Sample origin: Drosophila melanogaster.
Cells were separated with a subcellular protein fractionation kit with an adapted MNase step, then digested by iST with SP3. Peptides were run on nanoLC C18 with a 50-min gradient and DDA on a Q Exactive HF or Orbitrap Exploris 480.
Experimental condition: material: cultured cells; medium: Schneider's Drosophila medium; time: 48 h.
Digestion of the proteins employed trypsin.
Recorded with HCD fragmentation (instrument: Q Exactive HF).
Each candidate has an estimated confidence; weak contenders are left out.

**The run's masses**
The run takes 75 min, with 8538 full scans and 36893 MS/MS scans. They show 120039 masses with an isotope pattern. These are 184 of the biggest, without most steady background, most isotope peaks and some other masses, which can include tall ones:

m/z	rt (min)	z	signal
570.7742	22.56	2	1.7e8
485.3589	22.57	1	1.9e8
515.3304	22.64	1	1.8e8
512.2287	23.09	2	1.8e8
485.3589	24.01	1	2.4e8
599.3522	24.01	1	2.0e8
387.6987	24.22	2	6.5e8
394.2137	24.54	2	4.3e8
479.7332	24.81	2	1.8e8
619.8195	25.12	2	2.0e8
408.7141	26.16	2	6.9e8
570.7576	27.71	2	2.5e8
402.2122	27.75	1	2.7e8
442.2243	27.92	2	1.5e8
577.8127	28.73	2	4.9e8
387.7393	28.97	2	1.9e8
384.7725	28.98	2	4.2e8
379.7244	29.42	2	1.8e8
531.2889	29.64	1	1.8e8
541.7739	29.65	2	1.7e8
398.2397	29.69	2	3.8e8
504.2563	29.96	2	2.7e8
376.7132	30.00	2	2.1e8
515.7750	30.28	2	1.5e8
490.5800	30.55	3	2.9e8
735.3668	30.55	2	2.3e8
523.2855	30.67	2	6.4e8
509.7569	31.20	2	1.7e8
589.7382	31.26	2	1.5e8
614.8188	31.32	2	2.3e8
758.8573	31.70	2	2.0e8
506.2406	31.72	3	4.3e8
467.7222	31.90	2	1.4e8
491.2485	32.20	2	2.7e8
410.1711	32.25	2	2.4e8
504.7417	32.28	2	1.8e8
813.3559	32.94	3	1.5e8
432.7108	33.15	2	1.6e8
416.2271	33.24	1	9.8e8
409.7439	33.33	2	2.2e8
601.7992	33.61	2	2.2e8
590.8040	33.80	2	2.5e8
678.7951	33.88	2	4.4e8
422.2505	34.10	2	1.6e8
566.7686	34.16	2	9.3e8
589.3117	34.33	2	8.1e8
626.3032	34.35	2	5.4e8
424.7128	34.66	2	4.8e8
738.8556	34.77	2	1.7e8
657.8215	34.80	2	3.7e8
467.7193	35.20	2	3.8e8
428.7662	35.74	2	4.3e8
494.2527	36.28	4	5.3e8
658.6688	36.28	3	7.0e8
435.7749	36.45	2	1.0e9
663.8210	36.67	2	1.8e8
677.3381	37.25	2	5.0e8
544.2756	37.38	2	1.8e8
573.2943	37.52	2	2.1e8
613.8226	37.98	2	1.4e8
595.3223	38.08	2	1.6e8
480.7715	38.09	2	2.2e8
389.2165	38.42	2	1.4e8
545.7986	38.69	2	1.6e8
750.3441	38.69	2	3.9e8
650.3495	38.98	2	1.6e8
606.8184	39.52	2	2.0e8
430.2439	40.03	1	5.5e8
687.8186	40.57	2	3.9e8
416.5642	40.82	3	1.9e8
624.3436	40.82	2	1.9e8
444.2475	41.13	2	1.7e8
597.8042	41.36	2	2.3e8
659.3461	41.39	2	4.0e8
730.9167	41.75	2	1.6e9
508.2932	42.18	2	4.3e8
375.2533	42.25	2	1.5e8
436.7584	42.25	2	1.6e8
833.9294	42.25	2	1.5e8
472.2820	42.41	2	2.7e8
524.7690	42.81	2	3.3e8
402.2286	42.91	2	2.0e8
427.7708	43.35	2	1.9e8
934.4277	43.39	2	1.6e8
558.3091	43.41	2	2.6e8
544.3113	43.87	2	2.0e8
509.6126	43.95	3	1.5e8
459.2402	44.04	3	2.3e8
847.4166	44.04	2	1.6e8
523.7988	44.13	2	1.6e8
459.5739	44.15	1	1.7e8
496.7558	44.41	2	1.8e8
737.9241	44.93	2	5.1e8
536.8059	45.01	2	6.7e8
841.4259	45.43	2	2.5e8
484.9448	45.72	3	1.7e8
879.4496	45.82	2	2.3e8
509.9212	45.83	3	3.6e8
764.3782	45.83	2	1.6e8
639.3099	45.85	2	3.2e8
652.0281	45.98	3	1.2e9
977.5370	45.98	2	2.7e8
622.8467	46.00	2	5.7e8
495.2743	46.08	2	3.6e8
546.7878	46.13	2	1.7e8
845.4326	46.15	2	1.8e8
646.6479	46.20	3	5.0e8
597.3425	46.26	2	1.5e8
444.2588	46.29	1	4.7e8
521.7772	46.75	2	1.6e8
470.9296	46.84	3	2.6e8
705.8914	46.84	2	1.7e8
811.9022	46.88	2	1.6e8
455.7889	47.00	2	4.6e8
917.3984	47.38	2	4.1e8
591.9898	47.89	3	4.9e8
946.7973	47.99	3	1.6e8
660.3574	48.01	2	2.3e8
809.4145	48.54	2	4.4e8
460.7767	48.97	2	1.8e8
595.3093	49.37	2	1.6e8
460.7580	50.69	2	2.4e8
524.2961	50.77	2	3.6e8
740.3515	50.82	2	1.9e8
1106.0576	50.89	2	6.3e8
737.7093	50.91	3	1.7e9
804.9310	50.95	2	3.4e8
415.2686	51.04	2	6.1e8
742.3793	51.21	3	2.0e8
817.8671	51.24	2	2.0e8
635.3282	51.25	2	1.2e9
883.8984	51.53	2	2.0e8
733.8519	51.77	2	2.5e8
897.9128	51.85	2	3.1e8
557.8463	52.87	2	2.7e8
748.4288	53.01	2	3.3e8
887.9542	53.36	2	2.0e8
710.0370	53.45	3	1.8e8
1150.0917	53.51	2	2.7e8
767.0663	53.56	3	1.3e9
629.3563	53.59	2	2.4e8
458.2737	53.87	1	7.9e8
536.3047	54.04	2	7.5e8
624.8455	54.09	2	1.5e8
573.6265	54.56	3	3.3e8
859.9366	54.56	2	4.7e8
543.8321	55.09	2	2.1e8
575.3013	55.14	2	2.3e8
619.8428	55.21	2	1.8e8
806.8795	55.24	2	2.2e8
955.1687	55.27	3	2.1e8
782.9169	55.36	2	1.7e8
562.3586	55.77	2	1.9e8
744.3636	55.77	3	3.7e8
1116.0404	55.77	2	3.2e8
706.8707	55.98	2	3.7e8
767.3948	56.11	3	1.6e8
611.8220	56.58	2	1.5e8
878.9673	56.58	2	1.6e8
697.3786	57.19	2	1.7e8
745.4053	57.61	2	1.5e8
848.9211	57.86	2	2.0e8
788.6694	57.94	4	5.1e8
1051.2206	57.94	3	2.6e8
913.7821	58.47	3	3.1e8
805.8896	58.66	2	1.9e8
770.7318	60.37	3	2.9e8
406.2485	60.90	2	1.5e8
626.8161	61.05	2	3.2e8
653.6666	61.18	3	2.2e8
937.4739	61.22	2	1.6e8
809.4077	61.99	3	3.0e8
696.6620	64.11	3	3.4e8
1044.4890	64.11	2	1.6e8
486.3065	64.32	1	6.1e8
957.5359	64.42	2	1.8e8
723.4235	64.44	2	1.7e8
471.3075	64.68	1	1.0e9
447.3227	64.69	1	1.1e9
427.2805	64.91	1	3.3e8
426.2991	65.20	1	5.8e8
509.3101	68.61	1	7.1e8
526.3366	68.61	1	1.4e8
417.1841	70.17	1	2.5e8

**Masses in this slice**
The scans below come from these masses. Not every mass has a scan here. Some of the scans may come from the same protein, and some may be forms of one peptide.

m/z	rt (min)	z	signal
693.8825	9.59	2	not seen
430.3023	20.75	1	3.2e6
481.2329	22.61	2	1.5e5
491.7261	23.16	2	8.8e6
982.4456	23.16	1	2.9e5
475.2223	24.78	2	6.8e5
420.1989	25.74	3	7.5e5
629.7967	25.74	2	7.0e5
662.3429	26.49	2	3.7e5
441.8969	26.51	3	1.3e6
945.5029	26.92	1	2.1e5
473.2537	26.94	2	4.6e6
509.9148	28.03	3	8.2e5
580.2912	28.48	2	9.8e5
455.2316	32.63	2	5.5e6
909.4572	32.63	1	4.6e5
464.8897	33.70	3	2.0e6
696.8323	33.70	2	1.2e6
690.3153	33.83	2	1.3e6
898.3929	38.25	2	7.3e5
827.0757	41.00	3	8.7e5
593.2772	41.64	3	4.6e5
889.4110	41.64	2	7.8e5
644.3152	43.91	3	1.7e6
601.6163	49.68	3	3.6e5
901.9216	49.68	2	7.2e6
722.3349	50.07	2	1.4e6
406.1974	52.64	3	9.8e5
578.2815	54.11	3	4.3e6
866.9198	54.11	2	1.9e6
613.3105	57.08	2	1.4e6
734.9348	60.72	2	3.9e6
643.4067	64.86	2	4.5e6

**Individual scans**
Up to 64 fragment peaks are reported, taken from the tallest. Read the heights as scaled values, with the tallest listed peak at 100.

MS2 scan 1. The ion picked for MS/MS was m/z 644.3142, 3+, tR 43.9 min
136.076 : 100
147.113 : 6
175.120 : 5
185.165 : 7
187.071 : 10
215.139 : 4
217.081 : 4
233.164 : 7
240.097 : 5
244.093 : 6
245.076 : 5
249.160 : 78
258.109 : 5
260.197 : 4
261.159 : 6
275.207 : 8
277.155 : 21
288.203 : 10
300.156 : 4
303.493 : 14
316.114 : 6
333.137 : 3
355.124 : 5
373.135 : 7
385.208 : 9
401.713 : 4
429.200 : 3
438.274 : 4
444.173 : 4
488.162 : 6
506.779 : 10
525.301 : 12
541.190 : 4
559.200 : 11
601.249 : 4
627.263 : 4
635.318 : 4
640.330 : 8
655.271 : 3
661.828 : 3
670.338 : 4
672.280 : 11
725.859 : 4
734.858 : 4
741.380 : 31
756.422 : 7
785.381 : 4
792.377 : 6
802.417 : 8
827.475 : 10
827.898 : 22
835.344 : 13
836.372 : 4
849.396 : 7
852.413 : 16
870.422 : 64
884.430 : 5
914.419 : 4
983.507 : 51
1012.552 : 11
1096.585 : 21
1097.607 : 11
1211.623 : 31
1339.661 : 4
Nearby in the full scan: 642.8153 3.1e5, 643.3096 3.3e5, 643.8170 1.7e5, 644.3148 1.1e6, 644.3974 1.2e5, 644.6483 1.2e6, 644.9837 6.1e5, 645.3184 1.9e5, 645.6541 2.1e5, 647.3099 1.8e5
Possible peptides:
* YLADEQDLIETDSYKK (0.99)
Source protein: Tubulin-specific chaperone A (Tbca, Q9V9U7)
Explained peaks: {"136.076": "imm. Y", "147.113": "y(1)", "187.071": "int AD", "217.081": "int TD", "240.097": "int EQ-H2O", "244.093": "int QD", "245.076": "int DE", "249.160": "a(2)", "258.109": "int EQ", "275.207": "y(2)", "277.155": "b(2)", "300.156": "int LAD", "316.114": "int ADE", "355.124": "int DEQ-H2O", "373.135": "int DEQ", "429.200": "int LADE", "438.274": "y(3)", "444.173": "int ADEQ", "488.162": "int DEQD", "525.301": "y(4)", "640.330": "y(5)", "661.828": "y(11)-NH3^2", "670.338": "y(11)^2", "725.859": "y(12)-H2O^2", "734.858": "y(12)^2", "741.380": "y(6)", "792.377": "y(13)^2", "827.898": "y(14)^2", "835.344": "b(7)", "852.413": "y(7)-H2O", "870.422": "y(7)", "884.430": "y(15)^2", "983.507": "y(8)", "1096.585": "y(9)", "1211.623": "y(10)", "1339.661": "y(11)"}

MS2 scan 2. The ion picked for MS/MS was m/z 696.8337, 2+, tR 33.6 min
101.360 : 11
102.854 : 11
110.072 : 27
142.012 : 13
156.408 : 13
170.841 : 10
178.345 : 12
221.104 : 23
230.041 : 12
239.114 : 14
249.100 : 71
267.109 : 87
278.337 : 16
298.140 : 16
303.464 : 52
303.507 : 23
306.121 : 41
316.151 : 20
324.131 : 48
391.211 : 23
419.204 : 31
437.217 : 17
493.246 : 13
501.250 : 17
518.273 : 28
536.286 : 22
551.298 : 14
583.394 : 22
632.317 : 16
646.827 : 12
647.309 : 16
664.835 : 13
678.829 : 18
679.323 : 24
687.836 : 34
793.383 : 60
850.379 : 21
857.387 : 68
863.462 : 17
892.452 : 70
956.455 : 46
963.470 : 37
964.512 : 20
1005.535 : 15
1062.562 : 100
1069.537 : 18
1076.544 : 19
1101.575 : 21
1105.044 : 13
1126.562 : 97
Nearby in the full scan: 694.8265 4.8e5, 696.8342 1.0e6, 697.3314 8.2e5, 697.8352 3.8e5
Possible peptides:
* EHGLVFM[Oxidation]ETSAR (0.90)
Source protein: Ras-related protein Rab-2 (Rab2, O18333)
Explained peaks: {"110.072": "imm. H", "239.114": "a(2)", "249.100": "b(2)-H2O", "267.109": "b(2)", "306.121": "b(3)-H2O", "324.131": "b(3)", "419.204": "b(4)-H2O", "437.217": "b(4)", "518.273": "b(5)-H2O", "536.286": "b(5)", "632.317": "y(11)^2", "664.835": "parent-CH4SO^2", "687.836": "parent-H2O^2", "793.383": "y(7)-CH4SO", "857.387": "y(7)", "892.452": "y(8)-CH4SO", "956.455": "y(8)", "1005.535": "y(9)-CH4SO", "1062.562": "y(10)-CH4SO", "1069.537": "y(9)", "1126.562": "y(10)"}

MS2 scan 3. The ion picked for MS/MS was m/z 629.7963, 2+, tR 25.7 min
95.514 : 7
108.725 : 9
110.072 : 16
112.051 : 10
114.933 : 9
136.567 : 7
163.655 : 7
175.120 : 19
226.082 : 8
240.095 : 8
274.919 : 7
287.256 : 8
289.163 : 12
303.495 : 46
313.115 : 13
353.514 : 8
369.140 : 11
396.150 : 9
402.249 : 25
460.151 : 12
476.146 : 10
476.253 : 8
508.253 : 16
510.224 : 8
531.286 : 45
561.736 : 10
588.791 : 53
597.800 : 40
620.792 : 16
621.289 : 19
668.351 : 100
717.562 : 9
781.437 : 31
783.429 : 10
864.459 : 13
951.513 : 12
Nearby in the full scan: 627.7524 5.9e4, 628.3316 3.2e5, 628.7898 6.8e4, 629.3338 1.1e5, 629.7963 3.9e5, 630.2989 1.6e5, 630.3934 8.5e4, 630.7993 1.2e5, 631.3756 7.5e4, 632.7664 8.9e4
Possible peptides:
* ENSM[Oxidation]IHELNR (0.99)
Source protein: DSec61alpha (Sec61alpha, Q8STG9)
Explained peaks: {"110.072": "imm. H", "175.120": "y(1)", "226.082": "b(2)-H2O", "289.163": "y(2)", "313.115": "b(3)-H2O", "402.249": "y(3)", "460.151": "b(4)-H2O", "476.253": "y(8)-CH4SO^2", "508.253": "y(8)^2", "531.286": "y(4)", "597.800": "parent-CH4SO^2", "620.792": "parent-H2O^2", "621.289": "parent-NH3^2", "668.351": "y(5)", "781.437": "y(6)"}

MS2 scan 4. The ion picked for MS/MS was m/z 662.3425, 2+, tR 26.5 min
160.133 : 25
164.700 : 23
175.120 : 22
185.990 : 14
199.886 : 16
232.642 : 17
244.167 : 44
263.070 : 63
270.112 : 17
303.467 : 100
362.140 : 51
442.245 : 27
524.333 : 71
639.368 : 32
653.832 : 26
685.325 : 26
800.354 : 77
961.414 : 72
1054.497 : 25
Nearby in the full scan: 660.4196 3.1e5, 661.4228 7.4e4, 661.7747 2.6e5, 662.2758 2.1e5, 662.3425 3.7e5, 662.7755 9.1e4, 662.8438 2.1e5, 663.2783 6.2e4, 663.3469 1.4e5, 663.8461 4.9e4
Possible peptides:
* LRGDGADDHVLR (0.90)
Source protein: Tubulin-specific chaperone A (Tbca, Q9V9U7)
Explained peaks: {"175.120": "y(1)", "442.245": "b(4)", "524.333": "y(4)", "639.368": "y(5)", "653.832": "parent-NH3^2", "685.325": "b(7)", "800.354": "b(8)", "1054.497": "y(10)"}

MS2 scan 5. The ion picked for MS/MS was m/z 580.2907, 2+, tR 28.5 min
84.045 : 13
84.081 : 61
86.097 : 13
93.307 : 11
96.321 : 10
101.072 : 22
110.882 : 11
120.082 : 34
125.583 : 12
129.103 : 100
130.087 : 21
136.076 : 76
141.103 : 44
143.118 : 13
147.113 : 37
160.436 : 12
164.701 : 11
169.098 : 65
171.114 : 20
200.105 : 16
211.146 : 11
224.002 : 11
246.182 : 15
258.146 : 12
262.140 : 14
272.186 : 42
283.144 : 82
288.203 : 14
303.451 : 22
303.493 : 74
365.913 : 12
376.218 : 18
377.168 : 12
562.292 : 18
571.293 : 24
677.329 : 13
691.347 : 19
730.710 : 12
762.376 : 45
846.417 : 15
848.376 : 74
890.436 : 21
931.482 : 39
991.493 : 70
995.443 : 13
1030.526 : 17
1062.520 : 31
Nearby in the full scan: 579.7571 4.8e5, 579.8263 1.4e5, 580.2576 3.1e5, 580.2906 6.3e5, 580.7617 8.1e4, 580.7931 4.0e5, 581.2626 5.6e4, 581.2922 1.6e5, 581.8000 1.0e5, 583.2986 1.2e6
Possible peptides:
* PATQAEWTQK (0.99)
Source protein: Zipper, isoform I (zip, A0A0B4K7Q4)
Explained peaks: {"84.045": "imm. E-H2O", "84.081": "imm. K-NH3", "101.072": "imm. Q", "129.103": "y(1)-H2O", "130.087": "y(1)-NH3", "141.103": "a(2)", "147.113": "y(1)", "169.098": "b(2)", "258.146": "y(2)-NH3", "376.218": "y(3)", "562.292": "y(4)", "571.293": "parent-H2O^2", "691.347": "y(5)", "762.376": "y(6)", "890.436": "y(7)", "991.493": "y(8)", "995.443": "b(9)-H2O", "1062.520": "y(9)"}

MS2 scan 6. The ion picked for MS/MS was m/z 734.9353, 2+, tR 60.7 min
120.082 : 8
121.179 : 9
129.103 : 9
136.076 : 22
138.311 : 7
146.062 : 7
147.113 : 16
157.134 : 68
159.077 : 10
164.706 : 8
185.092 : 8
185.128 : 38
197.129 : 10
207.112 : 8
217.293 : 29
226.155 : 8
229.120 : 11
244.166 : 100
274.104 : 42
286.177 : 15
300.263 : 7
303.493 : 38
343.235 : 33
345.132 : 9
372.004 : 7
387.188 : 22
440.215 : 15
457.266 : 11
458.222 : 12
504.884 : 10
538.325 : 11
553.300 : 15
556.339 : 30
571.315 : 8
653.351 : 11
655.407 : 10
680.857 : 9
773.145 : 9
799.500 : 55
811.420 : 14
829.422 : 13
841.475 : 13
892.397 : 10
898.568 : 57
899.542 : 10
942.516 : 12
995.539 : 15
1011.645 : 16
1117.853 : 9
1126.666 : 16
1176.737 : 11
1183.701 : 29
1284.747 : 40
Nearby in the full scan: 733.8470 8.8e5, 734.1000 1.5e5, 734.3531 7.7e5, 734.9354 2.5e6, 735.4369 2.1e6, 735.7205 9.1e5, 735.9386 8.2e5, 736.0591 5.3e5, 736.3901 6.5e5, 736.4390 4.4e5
Possible peptides:
* ALTGDLVETLIVPK (0.99)
Source protein: RE64534p (Dmel\CG10208, Q9VCH7)
Explained peaks: {"129.103": "y(1)-H2O", "147.113": "y(1)", "157.134": "a(2)", "159.077": "int TG", "185.128": "b(2)", "197.129": "int VP", "226.155": "y(2)-H2O", "229.120": "int DL", "244.166": "y(2)", "274.104": "int TGD", "286.177": "b(3)", "343.235": "y(3)", "387.188": "int LTGD", "440.215": "b(5)-H2O", "457.266": "int ETLI", "458.222": "b(5)", "553.300": "b(6)-H2O", "571.315": "b(6)", "799.500": "y(7)", "898.568": "y(8)", "995.539": "b(10)-H2O", "1011.645": "y(9)", "1126.666": "y(10)", "1183.701": "y(11)", "1284.747": "y(12)"}

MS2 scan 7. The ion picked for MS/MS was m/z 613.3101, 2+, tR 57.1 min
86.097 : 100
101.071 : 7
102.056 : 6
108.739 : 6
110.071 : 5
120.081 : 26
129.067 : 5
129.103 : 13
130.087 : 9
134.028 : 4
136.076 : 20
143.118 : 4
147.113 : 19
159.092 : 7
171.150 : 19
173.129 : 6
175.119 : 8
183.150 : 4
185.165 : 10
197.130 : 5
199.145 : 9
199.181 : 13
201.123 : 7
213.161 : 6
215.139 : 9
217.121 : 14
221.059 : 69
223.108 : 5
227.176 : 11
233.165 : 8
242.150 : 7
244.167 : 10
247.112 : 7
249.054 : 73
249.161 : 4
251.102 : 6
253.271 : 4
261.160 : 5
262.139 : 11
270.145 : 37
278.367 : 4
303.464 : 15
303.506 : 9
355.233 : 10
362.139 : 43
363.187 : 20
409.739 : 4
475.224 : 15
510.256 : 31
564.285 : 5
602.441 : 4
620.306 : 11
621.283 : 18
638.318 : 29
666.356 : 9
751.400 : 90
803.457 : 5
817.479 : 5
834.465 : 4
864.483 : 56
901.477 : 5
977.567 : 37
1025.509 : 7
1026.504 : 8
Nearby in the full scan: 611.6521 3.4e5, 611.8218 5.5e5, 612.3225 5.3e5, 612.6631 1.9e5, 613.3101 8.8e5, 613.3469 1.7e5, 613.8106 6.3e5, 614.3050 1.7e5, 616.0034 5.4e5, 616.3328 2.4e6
Possible peptides:
* SC[+58.0055]LLLQFTDK (0.90)
Source protein: Ras-related protein Rab-2 (Rab2, O18333)
Explained peaks: {"86.097": "imm. L/I", "101.071": "imm. Q", "120.081": "imm. F", "129.103": "y(1)-H2O", "130.087": "y(1)-NH3", "147.113": "y(1)", "199.181": "int LL-CO", "221.059": "a(2)", "227.176": "int LL", "242.150": "int LQ", "249.054": "b(2)", "262.139": "y(2)", "355.233": "int LLQ", "362.139": "b(3)", "363.187": "y(3)", "475.224": "b(4)", "510.256": "y(4)", "620.306": "y(5)-H2O", "621.283": "y(5)-NH3", "638.318": "y(5)", "751.400": "y(6)", "864.483": "y(7)", "977.567": "y(8)"}

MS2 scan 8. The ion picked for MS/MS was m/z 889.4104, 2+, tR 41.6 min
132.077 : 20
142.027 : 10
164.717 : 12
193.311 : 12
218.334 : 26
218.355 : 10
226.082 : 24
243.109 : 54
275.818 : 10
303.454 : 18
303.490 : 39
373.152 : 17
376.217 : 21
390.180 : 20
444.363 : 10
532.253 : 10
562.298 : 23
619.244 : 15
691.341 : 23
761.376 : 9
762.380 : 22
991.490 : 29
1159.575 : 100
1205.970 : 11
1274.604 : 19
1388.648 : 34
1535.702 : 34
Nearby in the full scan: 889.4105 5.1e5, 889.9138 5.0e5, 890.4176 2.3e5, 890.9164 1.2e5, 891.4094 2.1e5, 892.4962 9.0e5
Compared with scan 5, this peptide measures about 618.24 Da heavier. The peaks in common include that scan's y(3), y(4), y(5), y(6) and y(8).
Possible peptides:
* NQFNDPATQAEWTQK (0.99)
Source protein: Zipper, isoform I (zip, A0A0B4K7Q4)
Explained peaks: {"226.082": "b(2)-NH3", "243.109": "b(2)", "373.152": "b(3)-NH3", "376.217": "y(3)", "390.180": "b(3)", "562.298": "y(4)", "619.244": "b(5)", "691.341": "y(5)", "762.380": "y(6)", "991.490": "y(8)", "1159.575": "y(10)", "1274.604": "y(11)", "1388.648": "y(12)", "1535.702": "y(13)"}

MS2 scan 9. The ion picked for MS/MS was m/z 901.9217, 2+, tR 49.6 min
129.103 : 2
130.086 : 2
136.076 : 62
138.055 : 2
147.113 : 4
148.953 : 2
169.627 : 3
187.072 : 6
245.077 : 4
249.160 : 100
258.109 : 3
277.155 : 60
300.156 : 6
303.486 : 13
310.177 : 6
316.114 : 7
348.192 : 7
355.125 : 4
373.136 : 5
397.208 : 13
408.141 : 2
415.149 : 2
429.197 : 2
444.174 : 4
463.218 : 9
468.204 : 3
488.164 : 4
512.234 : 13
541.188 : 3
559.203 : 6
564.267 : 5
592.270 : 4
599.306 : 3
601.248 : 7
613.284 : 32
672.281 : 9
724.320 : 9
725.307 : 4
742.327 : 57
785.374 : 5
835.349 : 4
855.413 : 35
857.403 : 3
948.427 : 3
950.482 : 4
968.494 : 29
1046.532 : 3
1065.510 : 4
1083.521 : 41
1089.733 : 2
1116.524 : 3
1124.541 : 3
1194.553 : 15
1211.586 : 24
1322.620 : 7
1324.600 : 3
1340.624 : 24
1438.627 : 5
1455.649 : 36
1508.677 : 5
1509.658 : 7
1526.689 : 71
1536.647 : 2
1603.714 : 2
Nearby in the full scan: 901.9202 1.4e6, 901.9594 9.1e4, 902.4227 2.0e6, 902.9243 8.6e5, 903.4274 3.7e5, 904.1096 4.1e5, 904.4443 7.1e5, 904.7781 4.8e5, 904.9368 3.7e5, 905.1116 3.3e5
Against scan 1, this peptide measures about 128.09 Da lighter. Shared peaks include that scan's b(2), b(7) and y(1). Moved by the same mass: that scan's y(3) to 310.177 (y(2) here), y(4) to 397.208 (y(3) here), y(5) to 512.234 (y(4) here), y(6) to 613.284 (y(5) here), y(7) to 742.327 (y(6) here).
Possible peptides:
* YLADEQDLIETDSYK (0.99)
Source protein: Tubulin-specific chaperone A (Tbca, Q9V9U7)
Explained peaks: {"129.103": "y(1)-H2O", "130.086": "y(1)-NH3", "136.076": "imm. Y", "147.113": "y(1)", "187.072": "int AD", "245.077": "int DE", "249.160": "a(2)", "258.109": "int EQ", "277.155": "b(2)", "300.156": "int LAD", "310.177": "y(2)", "316.114": "int ADE", "348.192": "b(3)", "355.125": "int DEQ-H2O", "373.136": "int DEQ", "397.208": "y(3)", "429.197": "int LADE", "444.174": "int ADEQ", "463.218": "b(4)", "488.164": "int DEQD", "512.234": "y(4)", "613.284": "y(5)", "724.320": "y(6)-H2O", "725.307": "y(6)-NH3", "742.327": "y(6)", "835.349": "b(7)", "855.413": "y(7)", "948.427": "b(8)", "950.482": "y(8)-H2O", "968.494": "y(8)", "1065.510": "y(9)-H2O", "1083.521": "y(9)", "1194.553": "y(10)-NH3", "1211.586": "y(10)", "1322.620": "y(11)-H2O", "1340.624": "y(11)", "1438.627": "y(12)-NH3", "1455.649": "y(12)", "1508.677": "y(13)-H2O", "1509.658": "y(13)-NH3", "1526.689": "y(13)"}

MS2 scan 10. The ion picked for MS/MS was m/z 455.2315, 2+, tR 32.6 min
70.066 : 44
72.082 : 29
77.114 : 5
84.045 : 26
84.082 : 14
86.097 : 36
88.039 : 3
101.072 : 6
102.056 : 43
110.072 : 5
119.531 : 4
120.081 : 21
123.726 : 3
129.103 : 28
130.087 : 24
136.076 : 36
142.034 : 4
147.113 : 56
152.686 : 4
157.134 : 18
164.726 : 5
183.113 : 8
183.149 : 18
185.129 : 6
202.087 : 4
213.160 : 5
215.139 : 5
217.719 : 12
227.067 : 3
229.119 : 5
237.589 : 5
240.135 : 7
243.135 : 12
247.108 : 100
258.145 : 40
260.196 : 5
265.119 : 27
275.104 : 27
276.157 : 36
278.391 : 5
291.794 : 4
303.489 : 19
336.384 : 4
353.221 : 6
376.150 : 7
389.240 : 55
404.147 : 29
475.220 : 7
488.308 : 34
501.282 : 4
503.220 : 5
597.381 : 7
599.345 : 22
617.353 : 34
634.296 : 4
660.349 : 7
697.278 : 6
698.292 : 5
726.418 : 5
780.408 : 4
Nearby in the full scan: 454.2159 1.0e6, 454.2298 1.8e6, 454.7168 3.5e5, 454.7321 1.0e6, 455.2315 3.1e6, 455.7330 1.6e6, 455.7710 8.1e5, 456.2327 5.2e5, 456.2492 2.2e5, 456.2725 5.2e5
Possible peptides:
* EYEVLEK (0.99)
Source protein: Tubulin-specific chaperone A (Tbca, Q9V9U7)
Explained peaks: {"72.082": "imm. V", "84.045": "imm. E-H2O", "84.082": "imm. K-NH3", "86.097": "imm. L/I", "102.056": "a(1)", "129.103": "y(1)-H2O", "130.087": "y(1)-NH3", "136.076": "imm. Y", "147.113": "y(1)", "213.160": "int VL", "215.139": "int LE-CO", "229.119": "int EV", "243.135": "int LE", "258.145": "y(2)-H2O", "265.119": "a(2)", "275.104": "b(2)-H2O", "276.157": "y(2)", "389.240": "y(3)", "404.147": "b(3)-H2O", "488.308": "y(4)", "503.220": "b(4)-H2O", "599.345": "y(5)-H2O", "617.353": "y(5)", "780.408": "y(6)"}

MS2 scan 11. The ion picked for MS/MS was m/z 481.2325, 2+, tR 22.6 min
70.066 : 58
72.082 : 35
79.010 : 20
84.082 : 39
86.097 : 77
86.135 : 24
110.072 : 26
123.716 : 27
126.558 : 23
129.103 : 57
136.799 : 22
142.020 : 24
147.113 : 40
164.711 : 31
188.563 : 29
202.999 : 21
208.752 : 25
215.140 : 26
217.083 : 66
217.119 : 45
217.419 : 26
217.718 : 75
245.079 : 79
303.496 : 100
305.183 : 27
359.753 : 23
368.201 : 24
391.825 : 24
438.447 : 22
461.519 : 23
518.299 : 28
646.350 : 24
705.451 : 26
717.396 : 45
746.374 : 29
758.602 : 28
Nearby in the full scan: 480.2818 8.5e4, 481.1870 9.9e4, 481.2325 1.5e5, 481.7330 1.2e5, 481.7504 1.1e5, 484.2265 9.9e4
Possible peptides:
* DEAGAAAAASK (0.99)
Source protein: RRP12-like protein (CG2691, Q9VYA7)
Explained peaks: {"84.082": "imm. K-NH3", "129.103": "y(1)-H2O", "147.113": "y(1)", "217.083": "a(2)", "217.119": "y(2)-NH3", "245.079": "b(2)", "305.183": "y(3)", "518.299": "y(6)", "646.350": "y(8)", "717.396": "y(9)"}

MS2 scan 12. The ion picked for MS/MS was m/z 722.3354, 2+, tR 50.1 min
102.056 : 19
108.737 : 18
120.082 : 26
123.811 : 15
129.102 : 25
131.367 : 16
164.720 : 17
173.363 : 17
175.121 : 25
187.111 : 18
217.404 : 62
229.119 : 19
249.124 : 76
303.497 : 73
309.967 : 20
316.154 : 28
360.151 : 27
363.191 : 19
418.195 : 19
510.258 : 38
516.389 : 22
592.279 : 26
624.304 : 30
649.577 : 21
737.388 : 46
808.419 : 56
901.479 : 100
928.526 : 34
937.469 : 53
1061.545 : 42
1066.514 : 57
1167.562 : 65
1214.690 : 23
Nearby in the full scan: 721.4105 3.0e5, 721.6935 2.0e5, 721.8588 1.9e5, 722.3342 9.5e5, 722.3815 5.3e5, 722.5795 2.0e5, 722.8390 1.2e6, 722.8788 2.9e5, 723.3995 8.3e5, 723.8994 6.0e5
Possible peptides:
* EFTEEALNFTDK (0.99)
Source protein: SD14666p (CG4098, Q8MQV8)
Explained peaks: {"102.056": "a(1)", "120.082": "imm. F", "129.102": "y(1)-H2O", "249.124": "a(2)", "363.191": "y(3)", "510.258": "y(4)", "624.304": "y(5)", "737.388": "y(6)", "808.419": "y(7)", "937.469": "y(8)", "1066.514": "y(9)", "1167.562": "y(10)"}

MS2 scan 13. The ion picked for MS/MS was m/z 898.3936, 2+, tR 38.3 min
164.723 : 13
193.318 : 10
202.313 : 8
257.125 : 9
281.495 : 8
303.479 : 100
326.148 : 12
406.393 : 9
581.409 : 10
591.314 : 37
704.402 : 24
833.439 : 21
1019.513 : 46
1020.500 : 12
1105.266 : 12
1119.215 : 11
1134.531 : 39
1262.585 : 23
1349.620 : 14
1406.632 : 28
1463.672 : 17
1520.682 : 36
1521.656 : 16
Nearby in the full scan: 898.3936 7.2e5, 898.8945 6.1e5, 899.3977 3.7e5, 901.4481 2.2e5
Possible peptides:
* AGM[Oxidation]GGGSQDGEEISDLTR (0.99)
Source protein: Oxidation resistance protein 1 (mtd, A0A0B4K620)
Explained peaks: {"326.148": "b(5)-CH4SO", "591.314": "y(5)", "704.402": "y(6)", "833.439": "y(7)", "1019.513": "y(9)", "1134.531": "y(10)", "1262.585": "y(11)", "1349.620": "y(12)", "1406.632": "y(13)", "1463.672": "y(14)", "1520.682": "y(15)"}

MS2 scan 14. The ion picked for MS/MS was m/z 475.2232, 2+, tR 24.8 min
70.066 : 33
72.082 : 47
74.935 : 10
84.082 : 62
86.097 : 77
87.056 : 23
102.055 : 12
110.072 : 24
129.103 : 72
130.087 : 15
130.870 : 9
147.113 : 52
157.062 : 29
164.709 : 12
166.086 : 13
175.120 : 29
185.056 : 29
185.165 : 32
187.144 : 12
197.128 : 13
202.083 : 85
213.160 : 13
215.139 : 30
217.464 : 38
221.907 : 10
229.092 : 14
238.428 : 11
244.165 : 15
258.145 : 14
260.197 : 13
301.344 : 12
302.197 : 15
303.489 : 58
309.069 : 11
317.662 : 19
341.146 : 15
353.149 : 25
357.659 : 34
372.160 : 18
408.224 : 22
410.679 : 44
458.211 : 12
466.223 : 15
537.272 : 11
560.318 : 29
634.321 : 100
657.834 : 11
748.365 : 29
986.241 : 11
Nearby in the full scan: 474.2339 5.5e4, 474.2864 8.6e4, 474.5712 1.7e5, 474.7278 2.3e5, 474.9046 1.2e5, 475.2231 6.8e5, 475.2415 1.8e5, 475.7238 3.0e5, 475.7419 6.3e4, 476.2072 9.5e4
Possible peptides:
* SNNPENFK (0.99)
Source protein: Golgi-localized, gamma-adaptin ear containing, ARF binding protein (Gga, Q9W329)
Explained peaks: {"70.066": "imm. P", "84.082": "imm. K-NH3", "87.056": "imm. N", "102.055": "imm. E", "129.103": "y(1)-H2O", "130.087": "y(1)-NH3", "147.113": "y(1)", "185.056": "b(2)-NH3", "202.083": "b(2)", "317.662": "y(5)^2", "341.146": "int NPE", "408.224": "y(3)", "466.223": "parent-H2O^2", "537.272": "y(4)", "634.321": "y(5)", "748.365": "y(6)"}

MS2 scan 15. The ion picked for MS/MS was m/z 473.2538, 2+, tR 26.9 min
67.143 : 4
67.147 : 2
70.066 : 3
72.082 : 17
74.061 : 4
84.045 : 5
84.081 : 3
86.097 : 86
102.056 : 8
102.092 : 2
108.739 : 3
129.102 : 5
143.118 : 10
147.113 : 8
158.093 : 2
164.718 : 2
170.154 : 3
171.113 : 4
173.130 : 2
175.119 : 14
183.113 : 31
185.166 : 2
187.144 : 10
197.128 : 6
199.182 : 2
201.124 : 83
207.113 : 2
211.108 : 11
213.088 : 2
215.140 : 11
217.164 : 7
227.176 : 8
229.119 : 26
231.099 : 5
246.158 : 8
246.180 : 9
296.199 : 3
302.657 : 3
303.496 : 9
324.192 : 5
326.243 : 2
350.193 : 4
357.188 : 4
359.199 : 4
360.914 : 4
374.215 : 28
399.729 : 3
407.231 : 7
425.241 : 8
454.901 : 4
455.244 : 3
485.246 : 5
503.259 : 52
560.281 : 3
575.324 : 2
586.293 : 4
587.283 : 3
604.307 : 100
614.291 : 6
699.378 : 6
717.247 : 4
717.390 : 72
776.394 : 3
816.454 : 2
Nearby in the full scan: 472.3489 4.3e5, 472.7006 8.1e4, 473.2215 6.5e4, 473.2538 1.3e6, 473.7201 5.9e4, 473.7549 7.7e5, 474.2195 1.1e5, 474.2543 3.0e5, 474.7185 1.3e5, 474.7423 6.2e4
Possible peptides:
* EVLTEQAR (0.99)
Source protein: Tubulin-specific chaperone A (Tbca, Q9V9U7)
Explained peaks: {"72.082": "imm. V", "74.061": "imm. T", "84.045": "imm. E-H2O", "86.097": "imm. L/I", "102.056": "a(1)", "158.093": "y(1)-NH3", "175.119": "y(1)", "187.144": "int LT-CO", "197.128": "int LT-H2O", "201.124": "a(2)", "211.108": "b(2)-H2O", "213.088": "int TE-H2O", "215.140": "int LT", "229.119": "b(2)", "231.099": "int TE", "246.158": "y(2)", "302.657": "y(5)^2", "324.192": "b(3)-H2O", "350.193": "y(6)-H2O^2", "357.188": "y(3)-NH3", "359.199": "y(6)^2", "374.215": "y(3)", "399.729": "y(7)-H2O^2", "425.241": "b(4)-H2O", "485.246": "y(4)-H2O", "503.259": "y(4)", "586.293": "y(5)-H2O", "587.283": "y(5)-NH3", "604.307": "y(5)", "699.378": "y(6)-H2O", "717.390": "y(6)", "816.454": "y(7)"}

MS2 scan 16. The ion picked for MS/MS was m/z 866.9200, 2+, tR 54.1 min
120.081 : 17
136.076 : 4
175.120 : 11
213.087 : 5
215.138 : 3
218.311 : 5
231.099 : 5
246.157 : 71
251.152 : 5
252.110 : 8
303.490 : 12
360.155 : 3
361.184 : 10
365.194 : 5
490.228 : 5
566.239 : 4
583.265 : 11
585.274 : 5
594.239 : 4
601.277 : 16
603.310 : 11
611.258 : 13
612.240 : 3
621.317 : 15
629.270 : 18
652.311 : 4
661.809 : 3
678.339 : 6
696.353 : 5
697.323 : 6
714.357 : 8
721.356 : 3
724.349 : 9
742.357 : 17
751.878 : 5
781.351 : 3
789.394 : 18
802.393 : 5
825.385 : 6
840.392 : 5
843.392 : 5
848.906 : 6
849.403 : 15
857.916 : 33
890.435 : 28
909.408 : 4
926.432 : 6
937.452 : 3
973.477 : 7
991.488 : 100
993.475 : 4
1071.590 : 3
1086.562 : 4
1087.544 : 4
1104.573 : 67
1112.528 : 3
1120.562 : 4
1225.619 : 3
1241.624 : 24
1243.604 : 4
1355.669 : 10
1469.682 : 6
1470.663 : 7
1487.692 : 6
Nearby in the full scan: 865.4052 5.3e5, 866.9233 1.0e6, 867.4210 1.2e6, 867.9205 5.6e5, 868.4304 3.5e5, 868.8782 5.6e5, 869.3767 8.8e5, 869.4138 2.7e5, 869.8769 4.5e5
Possible peptides:
* ETFNHLTTWLEDAR (0.99)
Source protein: Ras-related protein Rab-2 (Rab2, O18333)
Explained peaks: {"120.081": "imm. F", "175.120": "y(1)", "213.087": "b(2)-H2O", "215.138": "int LT", "231.099": "b(2)", "246.157": "y(2)", "251.152": "int HL", "252.110": "int NH", "360.155": "b(3)-H2O", "361.184": "y(3)", "365.194": "int NHL", "490.228": "y(4)", "601.277": "a(5)", "603.310": "y(5)", "611.258": "b(5)-H2O", "612.240": "b(5)-NH3", "621.317": "y(10)^2", "629.270": "b(5)", "678.339": "y(11)^2", "714.357": "a(6)", "724.349": "b(6)-H2O", "742.357": "b(6)", "751.878": "y(12)^2", "789.394": "y(6)", "802.393": "y(13)^2", "825.385": "b(7)-H2O", "843.392": "b(7)", "857.916": "parent-H2O^2", "890.435": "y(7)", "926.432": "b(8)-H2O", "973.477": "y(8)-H2O", "991.488": "y(8)", "1086.562": "y(9)-H2O", "1087.544": "y(9)-NH3", "1104.573": "y(9)", "1112.528": "b(9)-H2O", "1225.619": "b(10)-H2O", "1241.624": "y(10)", "1243.604": "b(10)", "1355.669": "y(11)", "1469.682": "b(12)-H2O", "1470.663": "b(12)-NH3", "1487.692": "b(12)"}

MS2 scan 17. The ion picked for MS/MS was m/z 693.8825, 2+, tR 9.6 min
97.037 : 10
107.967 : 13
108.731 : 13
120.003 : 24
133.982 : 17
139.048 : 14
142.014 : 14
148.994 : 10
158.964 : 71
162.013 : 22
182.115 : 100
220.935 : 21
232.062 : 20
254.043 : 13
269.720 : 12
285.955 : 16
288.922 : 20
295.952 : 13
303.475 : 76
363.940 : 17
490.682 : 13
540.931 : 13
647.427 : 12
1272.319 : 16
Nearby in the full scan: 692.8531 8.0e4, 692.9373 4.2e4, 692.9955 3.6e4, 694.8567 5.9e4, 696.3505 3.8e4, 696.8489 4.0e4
Possible peptides: none found

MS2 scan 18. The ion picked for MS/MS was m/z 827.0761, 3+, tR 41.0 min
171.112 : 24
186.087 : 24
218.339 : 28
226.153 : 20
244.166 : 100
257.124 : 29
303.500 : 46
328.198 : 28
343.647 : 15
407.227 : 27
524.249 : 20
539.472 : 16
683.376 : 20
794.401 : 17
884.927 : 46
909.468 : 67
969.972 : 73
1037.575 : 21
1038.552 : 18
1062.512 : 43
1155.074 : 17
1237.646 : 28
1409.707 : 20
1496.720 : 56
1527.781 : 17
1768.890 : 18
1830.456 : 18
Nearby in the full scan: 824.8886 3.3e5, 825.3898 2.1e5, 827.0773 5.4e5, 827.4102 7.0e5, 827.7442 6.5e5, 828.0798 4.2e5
Possible peptides:
* VAGGAGQGLNSASGDAEKPEIYYPK (0.99)
Source protein: Oxidation resistance protein 1 (mtd, A0A0B4K620)
Explained peaks: {"171.112": "b(2)", "186.087": "int GQ", "226.153": "y(2)-H2O", "244.166": "y(2)", "257.124": "int AGQ", "407.227": "y(3)", "524.249": "b(7)-NH3", "683.376": "y(5)", "794.401": "y(6)-H2O", "884.927": "y(16)^2", "909.468": "y(7)", "969.972": "y(18)^2", "1037.575": "y(8)", "1062.512": "y(20)^2", "1155.074": "y(23)^2", "1237.646": "y(10)", "1409.707": "y(12)", "1496.720": "y(13)"}

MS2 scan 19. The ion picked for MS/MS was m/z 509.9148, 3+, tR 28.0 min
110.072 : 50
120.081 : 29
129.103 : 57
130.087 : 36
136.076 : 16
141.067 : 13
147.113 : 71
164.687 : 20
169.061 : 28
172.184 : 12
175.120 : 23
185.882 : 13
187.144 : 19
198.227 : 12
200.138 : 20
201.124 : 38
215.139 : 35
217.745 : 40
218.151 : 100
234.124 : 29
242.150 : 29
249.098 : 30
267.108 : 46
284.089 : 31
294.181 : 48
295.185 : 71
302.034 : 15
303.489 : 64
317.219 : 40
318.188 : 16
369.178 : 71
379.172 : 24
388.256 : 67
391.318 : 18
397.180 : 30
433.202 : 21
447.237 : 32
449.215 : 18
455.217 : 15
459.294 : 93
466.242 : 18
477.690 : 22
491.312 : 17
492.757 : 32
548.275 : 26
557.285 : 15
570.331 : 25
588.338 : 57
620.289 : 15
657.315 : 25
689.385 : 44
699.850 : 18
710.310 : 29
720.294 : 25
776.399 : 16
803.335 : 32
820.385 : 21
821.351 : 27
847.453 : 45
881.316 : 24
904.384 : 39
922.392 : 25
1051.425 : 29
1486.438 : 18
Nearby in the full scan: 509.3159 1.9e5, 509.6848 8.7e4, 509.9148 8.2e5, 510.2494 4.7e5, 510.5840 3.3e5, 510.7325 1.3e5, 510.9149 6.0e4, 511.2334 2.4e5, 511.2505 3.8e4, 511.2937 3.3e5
Possible peptides:
* EGDIEHGTTEAAVAK (0.99)
Source protein: Golgi-localized, gamma-adaptin ear containing, ARF binding protein (Gga, Q9W329)
Explained peaks: {"110.072": "imm. H", "129.103": "y(1)-H2O", "130.087": "y(1)-NH3", "147.113": "y(1)", "169.061": "b(2)-H2O", "200.138": "y(2)-H2O", "201.124": "y(2)-NH3", "218.151": "y(2)", "242.150": "int AAV", "249.098": "int EH-H2O", "267.108": "int EH", "284.089": "b(3)-H2O", "317.219": "y(3)", "388.256": "y(4)", "459.294": "y(5)", "492.757": "y(10)^2", "548.275": "y(11)-H2O^2", "557.285": "y(11)^2", "570.331": "y(6)-H2O", "588.338": "y(6)", "689.385": "y(7)", "699.850": "y(14)^2", "720.294": "b(7)-H2O", "821.351": "b(8)-H2O", "847.453": "y(9)", "922.392": "b(9)-H2O"}

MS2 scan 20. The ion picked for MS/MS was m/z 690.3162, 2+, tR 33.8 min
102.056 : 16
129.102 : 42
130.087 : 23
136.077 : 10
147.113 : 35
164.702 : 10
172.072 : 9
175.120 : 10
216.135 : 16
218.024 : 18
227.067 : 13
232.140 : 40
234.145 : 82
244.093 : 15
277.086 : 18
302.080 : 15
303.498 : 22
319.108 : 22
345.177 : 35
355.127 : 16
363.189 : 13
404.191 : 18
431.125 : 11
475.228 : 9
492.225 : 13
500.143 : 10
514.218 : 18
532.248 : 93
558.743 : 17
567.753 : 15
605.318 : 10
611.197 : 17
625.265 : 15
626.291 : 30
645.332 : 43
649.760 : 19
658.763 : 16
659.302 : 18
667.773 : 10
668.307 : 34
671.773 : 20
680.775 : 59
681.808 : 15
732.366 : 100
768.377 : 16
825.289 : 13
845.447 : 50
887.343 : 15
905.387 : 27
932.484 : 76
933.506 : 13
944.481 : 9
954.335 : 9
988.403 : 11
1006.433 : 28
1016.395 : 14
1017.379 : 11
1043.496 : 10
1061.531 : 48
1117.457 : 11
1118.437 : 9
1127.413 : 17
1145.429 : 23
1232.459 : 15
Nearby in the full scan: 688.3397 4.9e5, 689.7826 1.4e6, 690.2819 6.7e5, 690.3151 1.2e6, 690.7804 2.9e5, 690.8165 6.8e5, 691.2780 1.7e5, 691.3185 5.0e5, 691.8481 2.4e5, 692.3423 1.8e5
Possible peptides:
* GNM[Oxidation]ESLSIGAGDGR (0.99)
Source protein: Oxidation resistance protein 1 (mtd, A0A0B4K620)
Explained peaks: {"102.056": "imm. E", "172.072": "b(2)", "175.120": "y(1)", "232.140": "y(2)", "244.093": "int AGD", "302.080": "b(3)-NH3", "319.108": "b(3)", "404.191": "y(4)", "431.125": "b(4)-NH3", "475.228": "y(5)", "532.248": "y(6)", "645.332": "y(7)", "681.808": "parent-NH3^2", "732.366": "y(8)", "845.447": "y(9)", "932.484": "y(10)", "1061.531": "y(11)"}

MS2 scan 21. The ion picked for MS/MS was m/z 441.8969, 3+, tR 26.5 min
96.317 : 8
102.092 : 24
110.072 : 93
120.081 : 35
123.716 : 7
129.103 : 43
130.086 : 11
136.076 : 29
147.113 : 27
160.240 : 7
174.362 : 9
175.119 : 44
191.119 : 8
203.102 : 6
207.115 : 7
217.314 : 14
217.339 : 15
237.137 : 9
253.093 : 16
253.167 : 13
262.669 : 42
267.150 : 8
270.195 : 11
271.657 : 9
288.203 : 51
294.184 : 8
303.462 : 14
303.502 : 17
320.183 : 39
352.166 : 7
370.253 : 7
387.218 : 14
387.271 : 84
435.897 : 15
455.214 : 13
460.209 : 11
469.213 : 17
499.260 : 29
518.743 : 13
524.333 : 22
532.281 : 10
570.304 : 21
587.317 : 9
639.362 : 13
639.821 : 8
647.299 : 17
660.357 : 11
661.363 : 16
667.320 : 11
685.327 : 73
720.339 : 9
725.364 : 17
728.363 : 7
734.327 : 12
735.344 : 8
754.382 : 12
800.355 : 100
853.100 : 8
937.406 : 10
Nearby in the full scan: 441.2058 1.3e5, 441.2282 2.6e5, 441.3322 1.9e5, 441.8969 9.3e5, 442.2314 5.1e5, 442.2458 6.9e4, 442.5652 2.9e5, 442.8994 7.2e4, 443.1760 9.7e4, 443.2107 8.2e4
The same neutral mass as scan 4, at another charge and at about the same time. The peaks in common include scan 4's b(7), b(8), y(1), y(4) and y(5).
Possible peptides:
* LRGDGADDHVLR (0.99)
Source protein: Tubulin-specific chaperone A (Tbca, Q9V9U7)
Explained peaks: {"110.072": "imm. H", "175.119": "y(1)", "237.137": "int HV", "253.093": "int DH", "253.167": "b(2)-NH3", "262.669": "y(4)^2", "270.195": "b(2)", "288.203": "y(2)", "320.183": "y(5)^2", "387.271": "y(3)", "435.897": "parent-H2O^3", "460.209": "b(9)-H2O^2", "469.213": "b(9)^2", "499.260": "b(5)", "518.743": "b(10)^2", "524.333": "y(4)", "570.304": "b(6)", "639.362": "y(5)", "667.320": "b(7)-H2O", "685.327": "b(7)", "754.382": "y(6)", "800.355": "b(8)", "937.406": "b(9)"}

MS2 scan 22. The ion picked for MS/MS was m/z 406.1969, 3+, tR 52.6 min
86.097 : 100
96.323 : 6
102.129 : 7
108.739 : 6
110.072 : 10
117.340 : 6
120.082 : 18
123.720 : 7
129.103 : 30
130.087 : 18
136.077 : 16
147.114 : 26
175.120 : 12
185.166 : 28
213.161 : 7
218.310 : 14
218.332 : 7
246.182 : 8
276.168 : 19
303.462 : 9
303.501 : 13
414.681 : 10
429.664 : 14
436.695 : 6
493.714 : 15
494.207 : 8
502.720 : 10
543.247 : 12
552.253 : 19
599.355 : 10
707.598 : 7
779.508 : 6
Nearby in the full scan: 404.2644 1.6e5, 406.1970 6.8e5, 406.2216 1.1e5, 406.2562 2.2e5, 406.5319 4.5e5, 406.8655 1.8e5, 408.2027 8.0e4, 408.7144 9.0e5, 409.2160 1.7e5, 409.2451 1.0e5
Possible peptides: none found

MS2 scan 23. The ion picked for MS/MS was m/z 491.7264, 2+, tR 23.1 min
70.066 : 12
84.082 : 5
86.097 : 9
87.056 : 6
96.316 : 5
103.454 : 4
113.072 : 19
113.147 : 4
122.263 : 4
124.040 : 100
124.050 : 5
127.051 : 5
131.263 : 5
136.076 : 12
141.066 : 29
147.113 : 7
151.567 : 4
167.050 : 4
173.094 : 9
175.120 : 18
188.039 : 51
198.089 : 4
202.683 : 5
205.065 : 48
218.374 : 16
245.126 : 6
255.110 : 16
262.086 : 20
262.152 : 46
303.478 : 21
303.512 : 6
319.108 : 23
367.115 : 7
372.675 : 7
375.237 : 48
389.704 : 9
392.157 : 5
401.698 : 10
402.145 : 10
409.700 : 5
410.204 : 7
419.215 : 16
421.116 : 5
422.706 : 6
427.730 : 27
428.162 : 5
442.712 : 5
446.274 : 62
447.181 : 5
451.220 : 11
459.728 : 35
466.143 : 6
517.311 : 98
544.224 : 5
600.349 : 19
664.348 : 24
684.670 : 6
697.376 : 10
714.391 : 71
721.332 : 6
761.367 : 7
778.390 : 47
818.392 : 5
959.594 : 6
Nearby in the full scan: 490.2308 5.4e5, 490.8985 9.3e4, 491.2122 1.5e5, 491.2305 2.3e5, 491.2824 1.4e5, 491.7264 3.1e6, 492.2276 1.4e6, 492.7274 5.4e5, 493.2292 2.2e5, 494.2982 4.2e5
Possible peptides:
* M[Oxidation]GNVM[Oxidation]DRK (0.90)
Source protein: Uncharacterized protein (Dmel\CG18269, Q9VMP7)
Explained peaks: {"84.082": "imm. K-NH3", "87.056": "imm. N", "141.066": "b(2)-CH4SO", "147.113": "y(1)", "205.065": "b(2)", "255.110": "b(3)-CH4SO", "319.108": "b(3)", "409.700": "y(7)-NH3^2", "459.728": "parent-CH4SO^2", "600.349": "y(5)-CH4SO", "664.348": "y(5)", "714.391": "y(6)-CH4SO", "761.367": "y(6)-NH3", "778.390": "y(6)", "818.392": "y(7)-NH3"}

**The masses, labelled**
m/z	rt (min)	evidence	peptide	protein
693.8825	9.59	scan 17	no label	-
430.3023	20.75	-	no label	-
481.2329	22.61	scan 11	DEAGAAAAASK	CG2691
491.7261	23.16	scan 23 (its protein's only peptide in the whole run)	M[Oxidation]GNVM[Oxidation]DRK	Uncharacterized protein (Q9VMP7) (rests on one peptide)
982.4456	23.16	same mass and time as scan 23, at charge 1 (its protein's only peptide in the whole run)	M[Oxidation]GNVM[Oxidation]DRK	Uncharacterized protein (Q9VMP7) (rests on one peptide)
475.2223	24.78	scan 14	SNNPENFK	Gga
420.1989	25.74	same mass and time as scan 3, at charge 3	ENSM[Oxidation]IHELNR	Sec61alpha
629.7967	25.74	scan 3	ENSM[Oxidation]IHELNR	Sec61alpha
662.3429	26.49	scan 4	LRGDGADDHVLR	Tbca
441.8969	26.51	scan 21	LRGDGADDHVLR	Tbca
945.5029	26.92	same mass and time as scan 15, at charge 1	EVLTEQAR	Tbca
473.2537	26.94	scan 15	EVLTEQAR	Tbca
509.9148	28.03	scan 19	EGDIEHGTTEAAVAK	Gga
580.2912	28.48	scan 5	PATQAEWTQK	zip
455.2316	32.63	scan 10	EYEVLEK	Tbca
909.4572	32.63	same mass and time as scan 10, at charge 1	EYEVLEK	Tbca
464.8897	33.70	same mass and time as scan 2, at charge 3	EHGLVFM[Oxidation]ETSAR	Rab2
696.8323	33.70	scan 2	EHGLVFM[Oxidation]ETSAR	Rab2
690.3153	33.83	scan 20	GNM[Oxidation]ESLSIGAGDGR	mtd
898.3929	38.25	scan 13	AGM[Oxidation]GGGSQDGEEISDLTR	mtd
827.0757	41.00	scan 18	VAGGAGQGLNSASGDAEKPEIYYPK	mtd
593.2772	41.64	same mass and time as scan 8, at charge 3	NQFNDPATQAEWTQK	zip
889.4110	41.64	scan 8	NQFNDPATQAEWTQK	zip
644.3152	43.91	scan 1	YLADEQDLIETDSYKK	Tbca
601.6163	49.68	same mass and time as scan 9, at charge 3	YLADEQDLIETDSYK	Tbca
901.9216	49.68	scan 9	YLADEQDLIETDSYK	Tbca
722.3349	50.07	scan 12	EFTEEALNFTDK	SD14666p (Q8MQV8)
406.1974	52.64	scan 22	no label	-
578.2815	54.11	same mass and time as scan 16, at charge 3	ETFNHLTTWLEDAR	Rab2
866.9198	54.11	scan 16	ETFNHLTTWLEDAR	Rab2
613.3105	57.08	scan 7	SC[+58.0055]LLLQFTDK	Rab2
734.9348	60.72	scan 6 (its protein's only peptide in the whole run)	ALTGDLVETLIVPK	RE64534p (Q9VCH7) (rests on one peptide)
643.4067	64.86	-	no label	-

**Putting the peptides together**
- Scans 1, 4, 9, 10, 15 and 21: 5 peptides of Tubulin-specific chaperone A (Tbca, Q9V9U7). These scans cover residues 29-36, 40-51 and 74-96 of its 110 residues.
- Scans 2, 7 and 16: 3 peptides of Ras-related protein Rab-2 (Rab2, O18333). These scans cover residues 20-29, 92-105 and 140-151 of its 213 residues.
- Scans 5 and 8: 2 peptides of Zipper, isoform I (zip, A0A0B4K7Q4). These scans cover residues 65-79 of its 2024 residues.
- Scans 13, 18 and 20: 3 peptides of Oxidation resistance protein 1 (mtd, A0A0B4K620). These scans cover residues 523-547, 1098-1115 and 1289-1302 of its 1344 residues.
- Scans 14 and 19: 2 peptides of Golgi-localized, gamma-adaptin ear containing, ARF binding protein (Gga, Q9W329). These scans cover residues 139-153 and 172-179 of its 660 residues.